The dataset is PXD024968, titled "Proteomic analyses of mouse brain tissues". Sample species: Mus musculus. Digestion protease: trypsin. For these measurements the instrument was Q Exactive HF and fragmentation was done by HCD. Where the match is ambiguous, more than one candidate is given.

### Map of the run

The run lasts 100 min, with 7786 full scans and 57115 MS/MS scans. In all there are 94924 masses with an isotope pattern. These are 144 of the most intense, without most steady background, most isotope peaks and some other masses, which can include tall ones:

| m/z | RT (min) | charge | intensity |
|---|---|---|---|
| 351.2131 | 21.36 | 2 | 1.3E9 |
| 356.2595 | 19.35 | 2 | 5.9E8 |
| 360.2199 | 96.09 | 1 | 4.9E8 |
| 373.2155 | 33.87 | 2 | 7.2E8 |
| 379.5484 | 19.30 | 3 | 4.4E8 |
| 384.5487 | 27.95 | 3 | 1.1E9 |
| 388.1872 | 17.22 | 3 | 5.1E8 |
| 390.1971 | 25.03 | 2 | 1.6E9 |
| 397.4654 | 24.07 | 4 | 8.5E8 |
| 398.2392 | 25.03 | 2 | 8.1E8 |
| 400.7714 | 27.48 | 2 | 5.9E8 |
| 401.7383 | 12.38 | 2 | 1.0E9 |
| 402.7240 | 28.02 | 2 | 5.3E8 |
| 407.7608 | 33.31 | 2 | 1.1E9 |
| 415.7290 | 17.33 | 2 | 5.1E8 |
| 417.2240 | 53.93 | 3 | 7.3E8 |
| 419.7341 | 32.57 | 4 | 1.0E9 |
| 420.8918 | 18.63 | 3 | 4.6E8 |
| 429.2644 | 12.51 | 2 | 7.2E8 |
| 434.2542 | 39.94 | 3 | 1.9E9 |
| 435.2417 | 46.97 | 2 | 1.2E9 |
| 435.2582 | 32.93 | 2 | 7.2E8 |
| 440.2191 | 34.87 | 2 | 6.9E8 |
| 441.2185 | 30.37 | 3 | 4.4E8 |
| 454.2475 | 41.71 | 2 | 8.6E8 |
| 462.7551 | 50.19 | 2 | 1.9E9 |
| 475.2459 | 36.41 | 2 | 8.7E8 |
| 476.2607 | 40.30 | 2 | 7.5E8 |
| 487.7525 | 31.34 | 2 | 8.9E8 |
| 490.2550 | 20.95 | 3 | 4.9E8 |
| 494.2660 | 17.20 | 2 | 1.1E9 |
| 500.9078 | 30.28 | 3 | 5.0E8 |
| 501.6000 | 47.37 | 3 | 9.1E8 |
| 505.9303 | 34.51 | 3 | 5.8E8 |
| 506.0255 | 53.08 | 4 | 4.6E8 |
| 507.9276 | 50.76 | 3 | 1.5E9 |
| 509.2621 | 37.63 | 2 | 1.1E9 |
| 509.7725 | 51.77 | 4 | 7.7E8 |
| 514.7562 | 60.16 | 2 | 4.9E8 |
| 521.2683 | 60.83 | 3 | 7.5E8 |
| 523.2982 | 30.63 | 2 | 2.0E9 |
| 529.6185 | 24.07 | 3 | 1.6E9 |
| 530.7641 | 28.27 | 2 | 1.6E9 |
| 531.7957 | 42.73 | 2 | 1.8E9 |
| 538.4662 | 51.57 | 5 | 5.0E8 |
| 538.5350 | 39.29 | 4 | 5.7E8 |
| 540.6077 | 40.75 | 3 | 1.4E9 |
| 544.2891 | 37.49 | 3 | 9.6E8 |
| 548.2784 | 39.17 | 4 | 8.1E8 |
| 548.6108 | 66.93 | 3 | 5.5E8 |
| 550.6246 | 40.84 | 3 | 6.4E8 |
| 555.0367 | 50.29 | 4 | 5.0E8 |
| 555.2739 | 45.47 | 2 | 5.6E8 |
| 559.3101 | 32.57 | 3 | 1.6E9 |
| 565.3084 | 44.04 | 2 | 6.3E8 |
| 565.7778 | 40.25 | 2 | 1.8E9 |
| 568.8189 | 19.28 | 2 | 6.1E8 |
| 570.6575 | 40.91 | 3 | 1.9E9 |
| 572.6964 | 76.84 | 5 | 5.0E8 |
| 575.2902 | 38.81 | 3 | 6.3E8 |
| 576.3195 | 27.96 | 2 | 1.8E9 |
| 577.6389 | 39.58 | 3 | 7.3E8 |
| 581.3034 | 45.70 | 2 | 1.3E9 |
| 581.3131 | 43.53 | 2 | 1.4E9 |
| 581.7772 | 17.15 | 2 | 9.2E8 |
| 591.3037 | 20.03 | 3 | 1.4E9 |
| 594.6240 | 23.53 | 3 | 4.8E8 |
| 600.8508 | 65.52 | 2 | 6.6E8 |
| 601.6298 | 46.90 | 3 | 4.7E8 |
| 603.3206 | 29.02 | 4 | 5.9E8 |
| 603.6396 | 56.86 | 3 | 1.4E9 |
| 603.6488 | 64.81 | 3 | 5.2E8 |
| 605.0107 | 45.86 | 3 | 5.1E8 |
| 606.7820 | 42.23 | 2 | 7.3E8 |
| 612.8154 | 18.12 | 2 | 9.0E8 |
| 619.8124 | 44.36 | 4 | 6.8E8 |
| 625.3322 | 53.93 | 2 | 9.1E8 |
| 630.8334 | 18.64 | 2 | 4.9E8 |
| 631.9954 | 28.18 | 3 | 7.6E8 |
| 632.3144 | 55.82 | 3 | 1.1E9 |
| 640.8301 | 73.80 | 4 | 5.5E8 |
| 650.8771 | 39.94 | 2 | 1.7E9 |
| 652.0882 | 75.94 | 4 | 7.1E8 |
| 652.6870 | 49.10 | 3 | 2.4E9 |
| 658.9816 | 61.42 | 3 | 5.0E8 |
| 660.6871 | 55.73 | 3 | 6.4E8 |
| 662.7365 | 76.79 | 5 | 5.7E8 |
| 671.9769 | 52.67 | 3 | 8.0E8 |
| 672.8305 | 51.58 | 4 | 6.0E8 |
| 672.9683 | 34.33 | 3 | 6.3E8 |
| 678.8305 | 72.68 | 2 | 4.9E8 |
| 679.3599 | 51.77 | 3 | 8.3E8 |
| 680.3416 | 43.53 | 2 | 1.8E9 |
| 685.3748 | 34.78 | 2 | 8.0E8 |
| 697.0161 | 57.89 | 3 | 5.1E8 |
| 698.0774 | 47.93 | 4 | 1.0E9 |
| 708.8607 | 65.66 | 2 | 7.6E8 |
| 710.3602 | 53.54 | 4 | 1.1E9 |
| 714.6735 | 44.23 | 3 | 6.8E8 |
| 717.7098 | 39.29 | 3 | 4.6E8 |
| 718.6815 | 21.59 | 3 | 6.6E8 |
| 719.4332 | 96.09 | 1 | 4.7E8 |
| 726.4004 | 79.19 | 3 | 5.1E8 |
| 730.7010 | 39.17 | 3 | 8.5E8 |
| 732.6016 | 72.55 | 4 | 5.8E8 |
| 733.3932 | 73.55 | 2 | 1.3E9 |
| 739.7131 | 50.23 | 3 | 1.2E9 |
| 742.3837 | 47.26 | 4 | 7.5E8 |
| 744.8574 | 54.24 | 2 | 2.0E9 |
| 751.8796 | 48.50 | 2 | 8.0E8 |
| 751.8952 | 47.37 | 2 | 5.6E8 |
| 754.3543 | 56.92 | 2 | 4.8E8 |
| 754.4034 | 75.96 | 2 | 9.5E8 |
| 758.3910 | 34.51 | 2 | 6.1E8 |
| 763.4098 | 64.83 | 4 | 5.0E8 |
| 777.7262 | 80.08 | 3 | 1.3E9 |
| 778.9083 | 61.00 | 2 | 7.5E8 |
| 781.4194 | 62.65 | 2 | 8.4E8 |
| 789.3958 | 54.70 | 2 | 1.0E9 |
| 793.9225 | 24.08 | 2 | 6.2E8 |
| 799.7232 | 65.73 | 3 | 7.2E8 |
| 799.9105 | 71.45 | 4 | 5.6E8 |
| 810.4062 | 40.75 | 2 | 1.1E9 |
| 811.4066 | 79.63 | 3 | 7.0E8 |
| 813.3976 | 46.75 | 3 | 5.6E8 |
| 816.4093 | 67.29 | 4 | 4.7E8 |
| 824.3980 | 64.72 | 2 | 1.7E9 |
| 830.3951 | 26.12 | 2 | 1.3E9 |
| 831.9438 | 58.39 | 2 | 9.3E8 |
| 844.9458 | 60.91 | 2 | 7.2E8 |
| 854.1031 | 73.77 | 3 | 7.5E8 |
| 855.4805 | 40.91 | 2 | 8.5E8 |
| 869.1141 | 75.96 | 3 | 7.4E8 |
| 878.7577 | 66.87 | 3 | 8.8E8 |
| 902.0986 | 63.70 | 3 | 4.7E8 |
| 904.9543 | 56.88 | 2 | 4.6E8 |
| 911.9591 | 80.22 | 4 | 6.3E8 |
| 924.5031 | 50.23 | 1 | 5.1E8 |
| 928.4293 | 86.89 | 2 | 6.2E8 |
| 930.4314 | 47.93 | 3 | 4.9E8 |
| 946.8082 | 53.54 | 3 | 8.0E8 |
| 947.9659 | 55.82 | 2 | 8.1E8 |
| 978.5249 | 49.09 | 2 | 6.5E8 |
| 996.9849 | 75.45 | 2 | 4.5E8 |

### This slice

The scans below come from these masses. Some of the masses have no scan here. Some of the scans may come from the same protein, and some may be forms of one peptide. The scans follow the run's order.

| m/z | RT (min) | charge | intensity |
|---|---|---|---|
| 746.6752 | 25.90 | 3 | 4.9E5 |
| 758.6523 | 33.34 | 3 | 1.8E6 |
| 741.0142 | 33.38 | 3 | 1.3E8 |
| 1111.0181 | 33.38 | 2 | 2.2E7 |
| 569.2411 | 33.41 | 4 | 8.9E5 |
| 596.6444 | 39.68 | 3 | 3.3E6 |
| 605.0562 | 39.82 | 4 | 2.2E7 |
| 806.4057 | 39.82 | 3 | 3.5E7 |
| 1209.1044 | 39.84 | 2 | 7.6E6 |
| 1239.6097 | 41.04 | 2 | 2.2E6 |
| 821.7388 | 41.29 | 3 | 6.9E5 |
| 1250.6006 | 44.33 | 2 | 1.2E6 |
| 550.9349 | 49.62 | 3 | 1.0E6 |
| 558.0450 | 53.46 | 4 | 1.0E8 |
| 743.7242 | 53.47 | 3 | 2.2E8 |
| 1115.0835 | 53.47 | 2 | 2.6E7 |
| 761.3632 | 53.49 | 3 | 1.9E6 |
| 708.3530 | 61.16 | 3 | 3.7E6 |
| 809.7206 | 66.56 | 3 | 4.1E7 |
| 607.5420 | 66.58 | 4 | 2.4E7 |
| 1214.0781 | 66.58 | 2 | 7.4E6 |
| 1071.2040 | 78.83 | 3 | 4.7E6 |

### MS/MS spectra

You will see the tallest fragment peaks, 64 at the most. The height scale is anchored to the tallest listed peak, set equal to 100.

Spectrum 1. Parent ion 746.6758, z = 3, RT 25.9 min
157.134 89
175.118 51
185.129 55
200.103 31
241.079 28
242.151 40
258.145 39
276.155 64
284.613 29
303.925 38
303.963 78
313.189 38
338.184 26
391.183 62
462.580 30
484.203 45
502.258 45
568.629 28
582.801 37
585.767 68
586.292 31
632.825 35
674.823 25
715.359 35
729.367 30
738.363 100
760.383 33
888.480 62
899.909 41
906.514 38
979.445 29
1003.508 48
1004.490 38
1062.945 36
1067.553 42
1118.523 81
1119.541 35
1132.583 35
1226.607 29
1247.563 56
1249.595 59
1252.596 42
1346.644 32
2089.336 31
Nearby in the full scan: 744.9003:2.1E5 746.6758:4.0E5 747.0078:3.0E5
Call: LAQESTM(ox)DVEN(deam)DKQQLDEK
Probability correct: 98%
From: Myosin-1 (Myh1, Q5SX40)
Fragment matches: 157.134 = a2 | 185.129 = b2 | 258.145 = y2-H2O | 276.155 = y2 | 313.189 = b3 | 391.183 = y3 | 502.258 = y8^2+ | 760.383 = y6 | 888.480 = y7 | 1003.508 = y8 | 1118.523 = y9 | 1247.563 = y10 | 1346.644 = y11

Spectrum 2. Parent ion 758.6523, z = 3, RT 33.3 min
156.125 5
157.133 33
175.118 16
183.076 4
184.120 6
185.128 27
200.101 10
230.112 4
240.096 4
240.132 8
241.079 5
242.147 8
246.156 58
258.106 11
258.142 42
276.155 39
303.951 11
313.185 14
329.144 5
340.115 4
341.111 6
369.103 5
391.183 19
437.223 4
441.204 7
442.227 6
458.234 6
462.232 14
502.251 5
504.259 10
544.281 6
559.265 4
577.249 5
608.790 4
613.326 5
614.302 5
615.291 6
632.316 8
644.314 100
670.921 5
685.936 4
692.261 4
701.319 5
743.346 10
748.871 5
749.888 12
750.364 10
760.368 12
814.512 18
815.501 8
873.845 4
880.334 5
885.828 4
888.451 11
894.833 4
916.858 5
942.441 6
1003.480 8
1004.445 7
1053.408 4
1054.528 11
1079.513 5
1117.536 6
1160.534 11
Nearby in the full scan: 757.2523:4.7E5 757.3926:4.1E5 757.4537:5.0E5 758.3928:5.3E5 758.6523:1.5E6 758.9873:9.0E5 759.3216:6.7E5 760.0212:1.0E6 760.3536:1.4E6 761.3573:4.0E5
Compared with scan 1, this peptide measures about 35.93 Da heavier. The peaks in common include that scan's b2, b3, y2, y3, y6 and y8^2+.
Call: LAQESTMDVENDKQQLDEK with an iron(III) ion in place of three protons (+52.911 Da) (unlocalised)
Probability correct: 90%
From: Myosin-1 (Myh1, Q5SX40)
Fragment matches: 157.133 = a2 | 185.128 = b2 | 258.142 = y2-H2O | 276.155 = y2 | 313.185 = b3 | 329.144 = int AQE | 391.183 = y3 | 442.227 = b4 | 502.251 = y8^2+ | 504.259 = y4 | 559.265 = y9^2+ | 614.302 = y5-H2O | 615.291 = y5-NH3 | 632.316 = y5 | 743.346 = b7-H2O | 760.368 = y6 | 885.828 = b15^2+ | 916.858 = y15^2+ | 1117.536 = y9

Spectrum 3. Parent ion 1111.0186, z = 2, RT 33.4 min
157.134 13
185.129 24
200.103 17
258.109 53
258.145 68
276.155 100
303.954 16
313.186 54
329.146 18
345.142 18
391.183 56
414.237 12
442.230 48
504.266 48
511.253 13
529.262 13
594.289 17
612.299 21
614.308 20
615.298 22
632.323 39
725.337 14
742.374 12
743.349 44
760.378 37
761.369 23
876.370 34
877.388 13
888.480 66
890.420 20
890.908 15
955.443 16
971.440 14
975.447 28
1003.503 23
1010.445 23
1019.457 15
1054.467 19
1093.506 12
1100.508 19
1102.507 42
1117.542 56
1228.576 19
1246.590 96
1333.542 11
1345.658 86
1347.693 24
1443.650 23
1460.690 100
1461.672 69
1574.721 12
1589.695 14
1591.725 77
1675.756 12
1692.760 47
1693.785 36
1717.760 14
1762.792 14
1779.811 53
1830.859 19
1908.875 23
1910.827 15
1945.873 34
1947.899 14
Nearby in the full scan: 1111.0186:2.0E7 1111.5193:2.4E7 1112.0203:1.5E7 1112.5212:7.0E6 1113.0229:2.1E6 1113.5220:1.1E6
Relative to scan 2, this peptide measures about 52.91 Da lighter. Shared peaks include that scan's b3, b4, y2, y3, y4, y5, y6 and y9. Moved by the same mass, divided by the ion's charge: that scan's y15^2+ to 890.420.
Call: LAQESTMDVENDKQQLDEK
Probability correct: 99%
From: Myosin-1 (Myh1, Q5SX40)
Fragment matches: 157.134 = a2 | 185.129 = b2 | 200.103 = int AQ | 258.109 = int QE | 258.145 = y2-H2O | 276.155 = y2 | 313.186 = b3 | 329.146 = int AQE | 345.142 = int QES | 391.183 = y3 | 414.237 = a4 | 442.230 = b4 | 504.266 = y4 | 511.253 = b5-H2O | 529.262 = b5 | 612.299 = b6-H2O | 614.308 = y5-H2O | 615.298 = y5-NH3 | 632.323 = y5 | 742.374 = y6-H2O | 743.349 = b7-H2O | 760.378 = y6 | 876.370 = b8 | 888.480 = y7 | 890.420 = y15^2+ | 975.447 = b9 | 1003.503 = y8 | 1010.445 = y17-NH3^2+ | 1054.467 = y18^2+ | 1100.508 = y9-NH3 | 1102.507 = precursor-NH3^2+ | 1117.542 = y9 | 1228.576 = y10-H2O | 1246.590 = y10 | 1333.542 = b12 | 1345.658 = y11 | 1443.650 = b13-H2O | 1460.690 = y12 | 1461.672 = b13 | 1574.721 = y13-NH3 | 1589.695 = b14 | 1591.725 = y13 | 1675.756 = y14-NH3 | 1692.760 = y14 | 1717.760 = b15 | 1762.792 = y15-NH3 | 1779.811 = y15 | 1830.859 = b16 | 1908.875 = y16 | 1945.873 = b17

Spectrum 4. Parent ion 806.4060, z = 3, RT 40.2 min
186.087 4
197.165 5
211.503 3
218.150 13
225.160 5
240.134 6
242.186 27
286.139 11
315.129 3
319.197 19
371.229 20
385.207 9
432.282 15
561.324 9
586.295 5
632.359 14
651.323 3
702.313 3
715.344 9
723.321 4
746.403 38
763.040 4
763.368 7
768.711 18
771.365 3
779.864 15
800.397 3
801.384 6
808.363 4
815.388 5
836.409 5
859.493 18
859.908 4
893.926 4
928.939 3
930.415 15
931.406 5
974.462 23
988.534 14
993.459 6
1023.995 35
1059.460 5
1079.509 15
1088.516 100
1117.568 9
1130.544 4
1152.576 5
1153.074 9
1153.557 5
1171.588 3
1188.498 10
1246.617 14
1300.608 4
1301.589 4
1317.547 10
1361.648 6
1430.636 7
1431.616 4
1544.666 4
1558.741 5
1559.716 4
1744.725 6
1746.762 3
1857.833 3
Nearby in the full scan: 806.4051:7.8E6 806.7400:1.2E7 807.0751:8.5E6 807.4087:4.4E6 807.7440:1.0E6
Call: IKEVTERAEDEEEINAELTAK
Probability correct: 99%
From: Myosin-1 (Myh1, Q5SX40) (or a close relative)
Fragment matches: 186.087 = int NA | 218.150 = y2 | 225.160 = b2-NH3 | 242.186 = b2 | 315.129 = int NAE | 319.197 = y3 | 371.229 = b3 | 432.282 = y4 | 561.324 = y5 | 586.295 = b10^2+ | 632.359 = y6 | 715.344 = b12^2+ | 746.403 = y7 | 768.711 = y20^3+ | 771.365 = b13-NH3^2+ | 779.864 = b13^2+ | 800.397 = precursor-H2O^3+ | 836.409 = b14^2+ | 859.493 = y8 | 928.939 = b16^2+ | 974.462 = y17^2+ | 988.534 = y9 | 993.459 = b17^2+ | 1023.995 = y18^2+ | 1079.509 = y19-H2O^2+ | 1088.516 = y19^2+ | 1117.568 = y10 | 1152.576 = y20^2+ | 1153.074 = y20^2+ isotope | 1171.588 = b10 | 1246.617 = y11 | 1361.648 = y12 | 1558.741 = b13

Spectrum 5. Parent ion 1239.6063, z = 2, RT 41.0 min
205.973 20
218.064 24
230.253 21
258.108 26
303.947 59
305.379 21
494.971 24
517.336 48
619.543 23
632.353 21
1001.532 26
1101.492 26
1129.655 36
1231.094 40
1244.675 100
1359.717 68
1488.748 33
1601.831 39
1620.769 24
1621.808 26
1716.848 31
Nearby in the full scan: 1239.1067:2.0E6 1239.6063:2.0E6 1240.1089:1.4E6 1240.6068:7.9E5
Call: LAQESTM(ox)DVENDKQQLDEKLK
Probability correct: 60%
From: Myosin-1 (Myh1, Q5SX40), if the peptide is right
Fragment matches: 517.336 = y4 | 632.353 = y5 | 1101.492 = b19-NH3^2+ | 1129.655 = y9 | 1231.094 = precursor-NH3^2+ | 1244.675 = y10

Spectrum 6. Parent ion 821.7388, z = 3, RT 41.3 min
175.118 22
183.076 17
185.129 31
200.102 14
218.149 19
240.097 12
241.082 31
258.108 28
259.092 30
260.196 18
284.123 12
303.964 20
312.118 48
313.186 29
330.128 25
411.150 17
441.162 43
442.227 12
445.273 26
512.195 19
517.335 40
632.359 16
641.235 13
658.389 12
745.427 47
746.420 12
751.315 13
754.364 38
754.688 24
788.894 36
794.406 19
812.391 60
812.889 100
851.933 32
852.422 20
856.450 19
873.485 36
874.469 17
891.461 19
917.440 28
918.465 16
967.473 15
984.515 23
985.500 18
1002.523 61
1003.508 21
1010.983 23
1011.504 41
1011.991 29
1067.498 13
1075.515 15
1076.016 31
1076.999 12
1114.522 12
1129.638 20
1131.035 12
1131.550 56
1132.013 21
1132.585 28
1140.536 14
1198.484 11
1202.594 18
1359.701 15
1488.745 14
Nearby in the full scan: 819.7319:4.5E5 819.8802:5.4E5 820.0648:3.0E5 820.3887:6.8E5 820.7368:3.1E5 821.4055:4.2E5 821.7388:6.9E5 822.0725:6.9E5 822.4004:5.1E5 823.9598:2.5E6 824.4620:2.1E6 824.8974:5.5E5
Against scan 3, the neutral mass is about 242.17 Da heavier. The peaks in common include scan 3's b2, b3 and b4. Shifted by that mass, divided by the ion's charge: scan 3's y9 to 1359.701 (y11 here), y10 to 1488.745 (y12 here), y15^2+ to 1011.504 (y17^2+ here).
Call: LAQESTMDVEN(deam)DKQQLDEKLK
Probability correct: 80%
Other possibilities: LAQESTMDVENDKQQ(deam)LDEKLK - 5%; LAQESTMDVENDKQ(deam)QLDEKLK - 5%
Localization is not certain.
From: Myosin-1 (Myh1, Q5SX40)
Fragment matches under the best match: 185.129 = b2 | 260.196 = y2 | 313.186 = b3 | 442.227 = b4 | 517.335 = y4 | 632.359 = y5 | 794.406 = y13^2+ | 851.933 = y14^2+ | 917.440 = y15^2+ | 1011.504 = y17^2+ | 1067.498 = y18-NH3^2+ | 1076.016 = y18^2+ | 1129.638 = y9 | 1131.035 = y19-H2O^2+ | 1359.701 = y11 | 1488.745 = y12

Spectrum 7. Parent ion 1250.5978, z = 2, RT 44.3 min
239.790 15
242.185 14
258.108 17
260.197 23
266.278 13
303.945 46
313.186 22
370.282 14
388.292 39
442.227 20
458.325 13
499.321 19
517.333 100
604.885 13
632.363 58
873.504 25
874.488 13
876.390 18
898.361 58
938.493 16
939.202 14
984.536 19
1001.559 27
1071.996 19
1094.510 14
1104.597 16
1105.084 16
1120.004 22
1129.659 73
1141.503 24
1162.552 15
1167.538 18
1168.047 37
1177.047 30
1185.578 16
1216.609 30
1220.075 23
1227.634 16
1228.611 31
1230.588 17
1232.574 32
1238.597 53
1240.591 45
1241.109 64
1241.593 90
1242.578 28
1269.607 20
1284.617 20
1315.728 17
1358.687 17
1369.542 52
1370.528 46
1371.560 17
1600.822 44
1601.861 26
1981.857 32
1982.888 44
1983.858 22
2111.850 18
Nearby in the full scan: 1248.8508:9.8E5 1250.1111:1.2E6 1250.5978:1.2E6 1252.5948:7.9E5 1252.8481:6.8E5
Call: LAQESTM(ox)DVENDKQQLDEKLK with a sodium ion in place of a proton (+21.982 Da) (unlocalised)
Probability correct: 40%
From: Myosin-1 (Myh1, Q5SX40), if the peptide is right
Fragment matches: 242.185 = y2-H2O | 260.197 = y2 | 313.186 = b3 | 370.282 = y3-H2O | 388.292 = y3 | 442.227 = b4 | 499.321 = y4-H2O | 517.333 = y4 | 632.363 = y5 | 873.504 = y7 | 984.536 = y8-NH3 | 1001.559 = y8 | 1094.510 = y18^2+ | 1129.659 = y9 | 1241.593 = precursor-H2O^2+ | 1983.858 = b17

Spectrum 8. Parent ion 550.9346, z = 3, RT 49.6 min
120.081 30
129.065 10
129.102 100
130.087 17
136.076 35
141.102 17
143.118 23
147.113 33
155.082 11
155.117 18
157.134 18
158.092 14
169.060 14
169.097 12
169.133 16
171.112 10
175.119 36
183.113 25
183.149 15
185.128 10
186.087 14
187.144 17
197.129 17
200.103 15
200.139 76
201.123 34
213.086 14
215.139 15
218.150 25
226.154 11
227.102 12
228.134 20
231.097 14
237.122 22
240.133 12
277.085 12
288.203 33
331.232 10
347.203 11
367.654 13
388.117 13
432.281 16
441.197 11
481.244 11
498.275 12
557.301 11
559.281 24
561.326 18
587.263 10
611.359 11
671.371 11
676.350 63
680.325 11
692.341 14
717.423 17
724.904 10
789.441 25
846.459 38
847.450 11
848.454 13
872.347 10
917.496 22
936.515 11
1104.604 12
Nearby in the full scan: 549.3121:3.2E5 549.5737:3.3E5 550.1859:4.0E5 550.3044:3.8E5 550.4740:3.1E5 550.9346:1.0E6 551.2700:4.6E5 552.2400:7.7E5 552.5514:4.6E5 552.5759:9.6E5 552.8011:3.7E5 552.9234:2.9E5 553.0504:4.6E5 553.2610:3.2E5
Call: NLTEEM(ox)AGLDETIAK
Probability correct: 99%
From: Myosin-1 (Myh1, Q5SX40) (or a close relative)
Fragment matches: 129.102 = y1-H2O | 130.087 = y1-NH3 | 147.113 = y1 | 200.139 = a2 | 201.123 = y2-NH3 | 218.150 = y2 | 228.134 = b2 | 331.232 = y3 | 432.281 = y4 | 441.197 = b4-NH3 | 561.326 = y5 | 587.263 = b5 | 676.350 = y6 | 789.441 = y7 | 846.459 = y8 | 917.496 = y9

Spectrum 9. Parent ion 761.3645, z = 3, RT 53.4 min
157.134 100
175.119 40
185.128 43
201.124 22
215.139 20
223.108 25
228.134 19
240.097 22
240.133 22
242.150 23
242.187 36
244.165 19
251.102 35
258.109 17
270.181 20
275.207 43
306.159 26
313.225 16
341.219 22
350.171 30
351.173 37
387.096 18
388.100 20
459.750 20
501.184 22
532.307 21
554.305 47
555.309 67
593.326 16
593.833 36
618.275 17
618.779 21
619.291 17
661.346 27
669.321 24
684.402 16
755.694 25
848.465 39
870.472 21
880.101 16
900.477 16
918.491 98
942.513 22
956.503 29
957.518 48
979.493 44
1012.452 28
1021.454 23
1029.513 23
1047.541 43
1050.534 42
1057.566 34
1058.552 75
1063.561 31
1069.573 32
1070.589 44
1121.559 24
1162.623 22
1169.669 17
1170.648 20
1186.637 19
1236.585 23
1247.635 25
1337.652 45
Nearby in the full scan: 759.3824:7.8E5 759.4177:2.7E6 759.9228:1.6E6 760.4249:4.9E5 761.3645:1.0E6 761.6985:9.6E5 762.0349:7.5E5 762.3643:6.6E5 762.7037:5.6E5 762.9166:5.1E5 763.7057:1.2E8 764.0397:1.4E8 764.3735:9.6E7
Call: IKLEQQVDDLEGSLEQEKK and an iron(III) ion in place of three protons (+52.911 Da), position not fixed by the fragments
Probability correct: 40%
From: Myosin-1 (Myh1, Q5SX40) (or a close relative), if the peptide is right
Fragment matches: 242.187 = b2 | 275.207 = y2 | 459.750 = y8^2+ | 532.307 = y4 | 618.275 = b10^2+ | 618.779 = b10^2+ isotope | 661.346 = y5 | 755.694 = precursor-NH3^3+ | 900.477 = y8-H2O | 918.491 = y8 | 1012.452 = y17-NH3^2+ | 1029.513 = y9-H2O | 1047.541 = y9

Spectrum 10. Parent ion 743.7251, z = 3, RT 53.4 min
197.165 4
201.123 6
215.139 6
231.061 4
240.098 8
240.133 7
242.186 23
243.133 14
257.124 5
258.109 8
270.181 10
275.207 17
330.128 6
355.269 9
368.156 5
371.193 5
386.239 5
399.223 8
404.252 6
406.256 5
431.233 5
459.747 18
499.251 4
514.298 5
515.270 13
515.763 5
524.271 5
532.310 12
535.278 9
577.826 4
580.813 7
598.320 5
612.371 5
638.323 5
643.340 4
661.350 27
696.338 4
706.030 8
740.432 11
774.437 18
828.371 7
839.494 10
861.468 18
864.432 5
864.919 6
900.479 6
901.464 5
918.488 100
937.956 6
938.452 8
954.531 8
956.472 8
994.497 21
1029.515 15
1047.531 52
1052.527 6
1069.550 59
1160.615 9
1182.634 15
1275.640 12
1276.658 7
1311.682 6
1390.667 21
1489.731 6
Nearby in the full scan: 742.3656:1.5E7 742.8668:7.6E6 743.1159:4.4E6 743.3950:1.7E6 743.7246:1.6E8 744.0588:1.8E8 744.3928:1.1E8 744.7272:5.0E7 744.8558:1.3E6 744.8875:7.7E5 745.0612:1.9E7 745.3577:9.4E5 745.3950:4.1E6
Call: IKLEQQVDDLEGSLEQEKK
Probability correct: 99%
From: Myosin-1 (Myh1, Q5SX40) (or a close relative)
Fragment matches: 201.123 = int SL | 215.139 = int LE-CO | 231.061 = int DD | 240.098 = int EQ-H2O | 242.186 = b2 | 243.133 = int LE | 257.124 = int QQ | 258.109 = int EQ | 275.207 = y2 | 330.128 = int VDD | 355.269 = b3 | 371.193 = int LEQ | 386.239 = y3-H2O | 404.252 = y3 | 431.233 = y7^2+ | 459.747 = y8^2+ | 499.251 = int LEQQ | 514.298 = y4-H2O | 515.270 = y9-H2O^2+ | 515.763 = y9-NH3^2+ | 524.271 = y9^2+ | 532.310 = y4 | 535.278 = b9^2+ | 580.813 = y10^2+ | 612.371 = b5 | 638.323 = y11^2+ | 643.340 = y5-H2O | 661.350 = y5 | 706.030 = y18^3+ | 740.432 = b6 | 774.437 = y6 | 839.494 = b7 | 861.468 = y7 | 864.432 = y15-H2O^2+ | 864.919 = y15-NH3^2+ | 900.479 = y8-H2O | 901.464 = y8-NH3 | 918.488 = y8 | 937.956 = y16^2+ | 938.452 = y16^2+ isotope | 954.531 = b8 | 994.497 = y17^2+ | 1029.515 = y9-H2O | 1047.531 = y9 | 1052.527 = b9-NH3 | 1069.550 = b9 | 1160.615 = y10 | 1182.634 = b10 | 1275.640 = y11 | 1311.682 = b11 | 1390.667 = y12 | 1489.731 = y13

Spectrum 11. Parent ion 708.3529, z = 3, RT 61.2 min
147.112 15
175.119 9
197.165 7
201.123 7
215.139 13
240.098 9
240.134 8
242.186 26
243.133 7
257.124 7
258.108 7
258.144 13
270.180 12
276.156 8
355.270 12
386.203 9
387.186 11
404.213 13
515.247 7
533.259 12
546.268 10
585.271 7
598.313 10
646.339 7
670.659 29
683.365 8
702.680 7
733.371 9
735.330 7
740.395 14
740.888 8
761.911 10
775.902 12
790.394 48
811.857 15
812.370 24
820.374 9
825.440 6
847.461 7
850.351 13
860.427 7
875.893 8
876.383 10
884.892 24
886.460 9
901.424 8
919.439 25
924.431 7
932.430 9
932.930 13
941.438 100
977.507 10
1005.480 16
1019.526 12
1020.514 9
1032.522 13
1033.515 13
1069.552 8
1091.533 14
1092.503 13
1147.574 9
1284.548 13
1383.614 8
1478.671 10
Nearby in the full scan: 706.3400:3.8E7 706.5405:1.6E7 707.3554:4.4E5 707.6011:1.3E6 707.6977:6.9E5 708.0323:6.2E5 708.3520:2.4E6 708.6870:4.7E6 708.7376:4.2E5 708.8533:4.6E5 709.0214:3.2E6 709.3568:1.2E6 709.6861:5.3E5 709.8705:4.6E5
Relative to scan 10, this peptide measures about 106.12 Da lighter. Recurring here: that scan's b2 and b3. Moved by the same mass, divided by the ion's charge: scan 10's y11^2+ to 585.271 (y10^2+ here), y12 to 1284.548 (y11 here), y13 to 1383.614 (y12 here), y16^2+ to 884.892 (y15^2+ here), y17^2+ to 941.438 (y16^2+ here).
Call: IKLEQQVDDLEGSLEQEK + a sodium ion in place of a proton (+21.982 Da) (site open)
Probability correct: 90%
From: Myosin-1 (Myh1, Q5SX40) (or a close relative)
Fragment matches: 147.112 = y1 | 201.123 = int SL | 215.139 = int LE-CO | 240.098 = int EQ-H2O | 242.186 = b2 | 243.133 = int LE | 257.124 = int QQ | 258.108 = int EQ | 258.144 = y2-H2O | 276.156 = y2 | 355.270 = b3 | 386.203 = y3-H2O | 387.186 = y3-NH3 | 404.213 = y3 | 515.247 = y4-H2O | 533.259 = y4 | 546.268 = b9^2+ | 585.271 = y10^2+ | 646.339 = y5 | 670.659 = y17^3+ | 702.680 = precursor-NH3^3+ | 733.371 = y6 | 790.394 = y7 | 811.857 = y14-NH3^2+ | 820.374 = y14^2+ | 860.427 = b15^2+ | 875.893 = y15-H2O^2+ | 876.383 = y15-NH3^2+ | 884.892 = y15^2+ | 901.424 = y8-H2O | 919.439 = y8 | 932.430 = y16-H2O^2+ | 932.930 = y16-NH3^2+ | 941.438 = y16^2+ | 1005.480 = y17^2+ | 1032.522 = y9 | 1091.533 = b9 | 1284.548 = y11 | 1383.614 = y12

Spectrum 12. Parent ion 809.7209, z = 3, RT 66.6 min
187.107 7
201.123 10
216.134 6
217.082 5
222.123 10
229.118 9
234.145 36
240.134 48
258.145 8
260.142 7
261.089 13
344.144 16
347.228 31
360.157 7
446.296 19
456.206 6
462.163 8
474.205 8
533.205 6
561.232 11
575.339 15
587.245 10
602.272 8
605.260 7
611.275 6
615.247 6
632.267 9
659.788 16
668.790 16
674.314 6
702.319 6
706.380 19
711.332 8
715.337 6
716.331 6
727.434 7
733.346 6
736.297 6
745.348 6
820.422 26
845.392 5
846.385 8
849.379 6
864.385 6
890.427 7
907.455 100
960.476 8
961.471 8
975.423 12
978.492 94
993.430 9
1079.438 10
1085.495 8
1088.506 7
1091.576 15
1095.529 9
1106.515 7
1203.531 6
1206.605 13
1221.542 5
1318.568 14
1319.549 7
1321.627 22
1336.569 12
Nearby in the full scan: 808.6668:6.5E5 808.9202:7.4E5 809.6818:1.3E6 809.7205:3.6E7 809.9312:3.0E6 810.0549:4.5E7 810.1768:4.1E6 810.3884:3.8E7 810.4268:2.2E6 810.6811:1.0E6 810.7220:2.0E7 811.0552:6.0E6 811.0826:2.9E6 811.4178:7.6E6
Call: EKSEMKMEIDDLASNMEVISK
Probability correct: 99%
From: Myosin-1 (Myh1, Q5SX40)
Fragment matches: 201.123 = int IS | 216.134 = y2-H2O | 217.082 = int SE | 229.118 = int ID | 234.145 = y2 | 240.134 = b2-H2O | 258.145 = b2 | 260.142 = int MK | 261.089 = int EM | 344.144 = int IDD | 347.228 = y3 | 360.157 = int MEV | 446.296 = y4 | 456.206 = b4-H2O | 462.163 = int SNME | 575.339 = y5 | 587.245 = b5-H2O | 602.272 = b10-H2O^2+ | 605.260 = b5 | 611.275 = b10^2+ | 659.788 = b11-H2O^2+ | 668.790 = b11^2+ | 706.380 = y6 | 715.337 = b6-H2O | 716.331 = b6-NH3 | 733.346 = b6 | 820.422 = y7 | 846.385 = b7-H2O | 864.385 = b7 | 890.427 = y8-NH3 | 907.455 = y8 | 960.476 = y9-H2O | 961.471 = y9-NH3 | 975.423 = b8-H2O | 978.492 = y9 | 993.430 = b8 | 1085.495 = y19^2+ | 1088.506 = b9-H2O | 1091.576 = y10 | 1106.515 = b9 | 1203.531 = b10-H2O | 1206.605 = y11 | 1221.542 = b10 | 1318.568 = b11-H2O | 1319.549 = b11-NH3 | 1321.627 = y12 | 1336.569 = b11

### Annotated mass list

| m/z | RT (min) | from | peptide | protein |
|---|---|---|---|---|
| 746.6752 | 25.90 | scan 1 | LAQESTM(ox)DVEN(deam)DKQQLDEK | Myh1 |
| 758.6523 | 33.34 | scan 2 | LAQESTMDVENDKQQLDEK + an iron(III) ion in place of three protons (+52.911 Da) (site open) | Myh1 |
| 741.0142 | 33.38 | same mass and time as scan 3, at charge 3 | LAQESTMDVENDKQQLDEK | Myh1 |
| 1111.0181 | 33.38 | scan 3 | LAQESTMDVENDKQQLDEK | Myh1 |
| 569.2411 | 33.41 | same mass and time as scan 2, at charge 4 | LAQESTMDVENDKQQLDEK with an iron(III) ion in place of three protons (+52.911 Da) (unlocalised) | Myh1 |
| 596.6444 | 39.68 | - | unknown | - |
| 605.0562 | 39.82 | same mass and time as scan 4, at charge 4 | IKEVTERAEDEEEINAELTAK | Myh1 (or a close relative) |
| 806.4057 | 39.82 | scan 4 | IKEVTERAEDEEEINAELTAK | Myh1 (or a close relative) |
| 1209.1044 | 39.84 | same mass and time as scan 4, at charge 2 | IKEVTERAEDEEEINAELTAK | Myh1 (or a close relative) |
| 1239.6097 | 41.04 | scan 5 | LAQESTM(ox)DVENDKQQLDEKLK (uncertain) | Myh1, if the peptide is right |
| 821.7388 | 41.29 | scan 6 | LAQESTMDVEN(deam)DKQQLDEKLK (site uncertain) | Myh1 |
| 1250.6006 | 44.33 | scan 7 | LAQESTM(ox)DVENDKQQLDEKLK with a sodium ion in place of a proton (+21.982 Da) (unlocalised) (only a guess) | Myh1, if the peptide is right |
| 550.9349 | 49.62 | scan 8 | NLTEEM(ox)AGLDETIAK | Myh1 (or a close relative) |
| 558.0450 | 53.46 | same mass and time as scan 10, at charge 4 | IKLEQQVDDLEGSLEQEKK | Myh1 (or a close relative) |
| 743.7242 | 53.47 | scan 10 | IKLEQQVDDLEGSLEQEKK | Myh1 (or a close relative) |
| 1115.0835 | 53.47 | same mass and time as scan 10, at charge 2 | IKLEQQVDDLEGSLEQEKK | Myh1 (or a close relative) |
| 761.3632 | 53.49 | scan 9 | IKLEQQVDDLEGSLEQEKK with an iron(III) ion in place of three protons (+52.911 Da) (unlocalised) (only a guess) | Myh1 (or a close relative), if the peptide is right |
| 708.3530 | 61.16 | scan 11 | IKLEQQVDDLEGSLEQEK with a sodium ion in place of a proton (+21.982 Da) (unlocalised) | Myh1 (or a close relative) |
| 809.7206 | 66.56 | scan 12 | EKSEMKMEIDDLASNMEVISK | Myh1 |
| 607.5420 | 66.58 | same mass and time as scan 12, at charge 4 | EKSEMKMEIDDLASNMEVISK | Myh1 |
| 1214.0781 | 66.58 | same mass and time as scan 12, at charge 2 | EKSEMKMEIDDLASNMEVISK | Myh1 |
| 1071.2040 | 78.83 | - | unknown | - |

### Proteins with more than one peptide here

- Scans 1, 2, 3, 4, 6, 8, 10, 11 and 12: 7 peptides of Myosin-1 (Myh1, Q5SX40). These scans cover residues 926-946, 984-998, 1032-1050, 1068-1088 and 1227-1247 of its 1942 residues. 4 of the peptides could also come from a close relative. Scans 5, 7 and 9 may belong here too.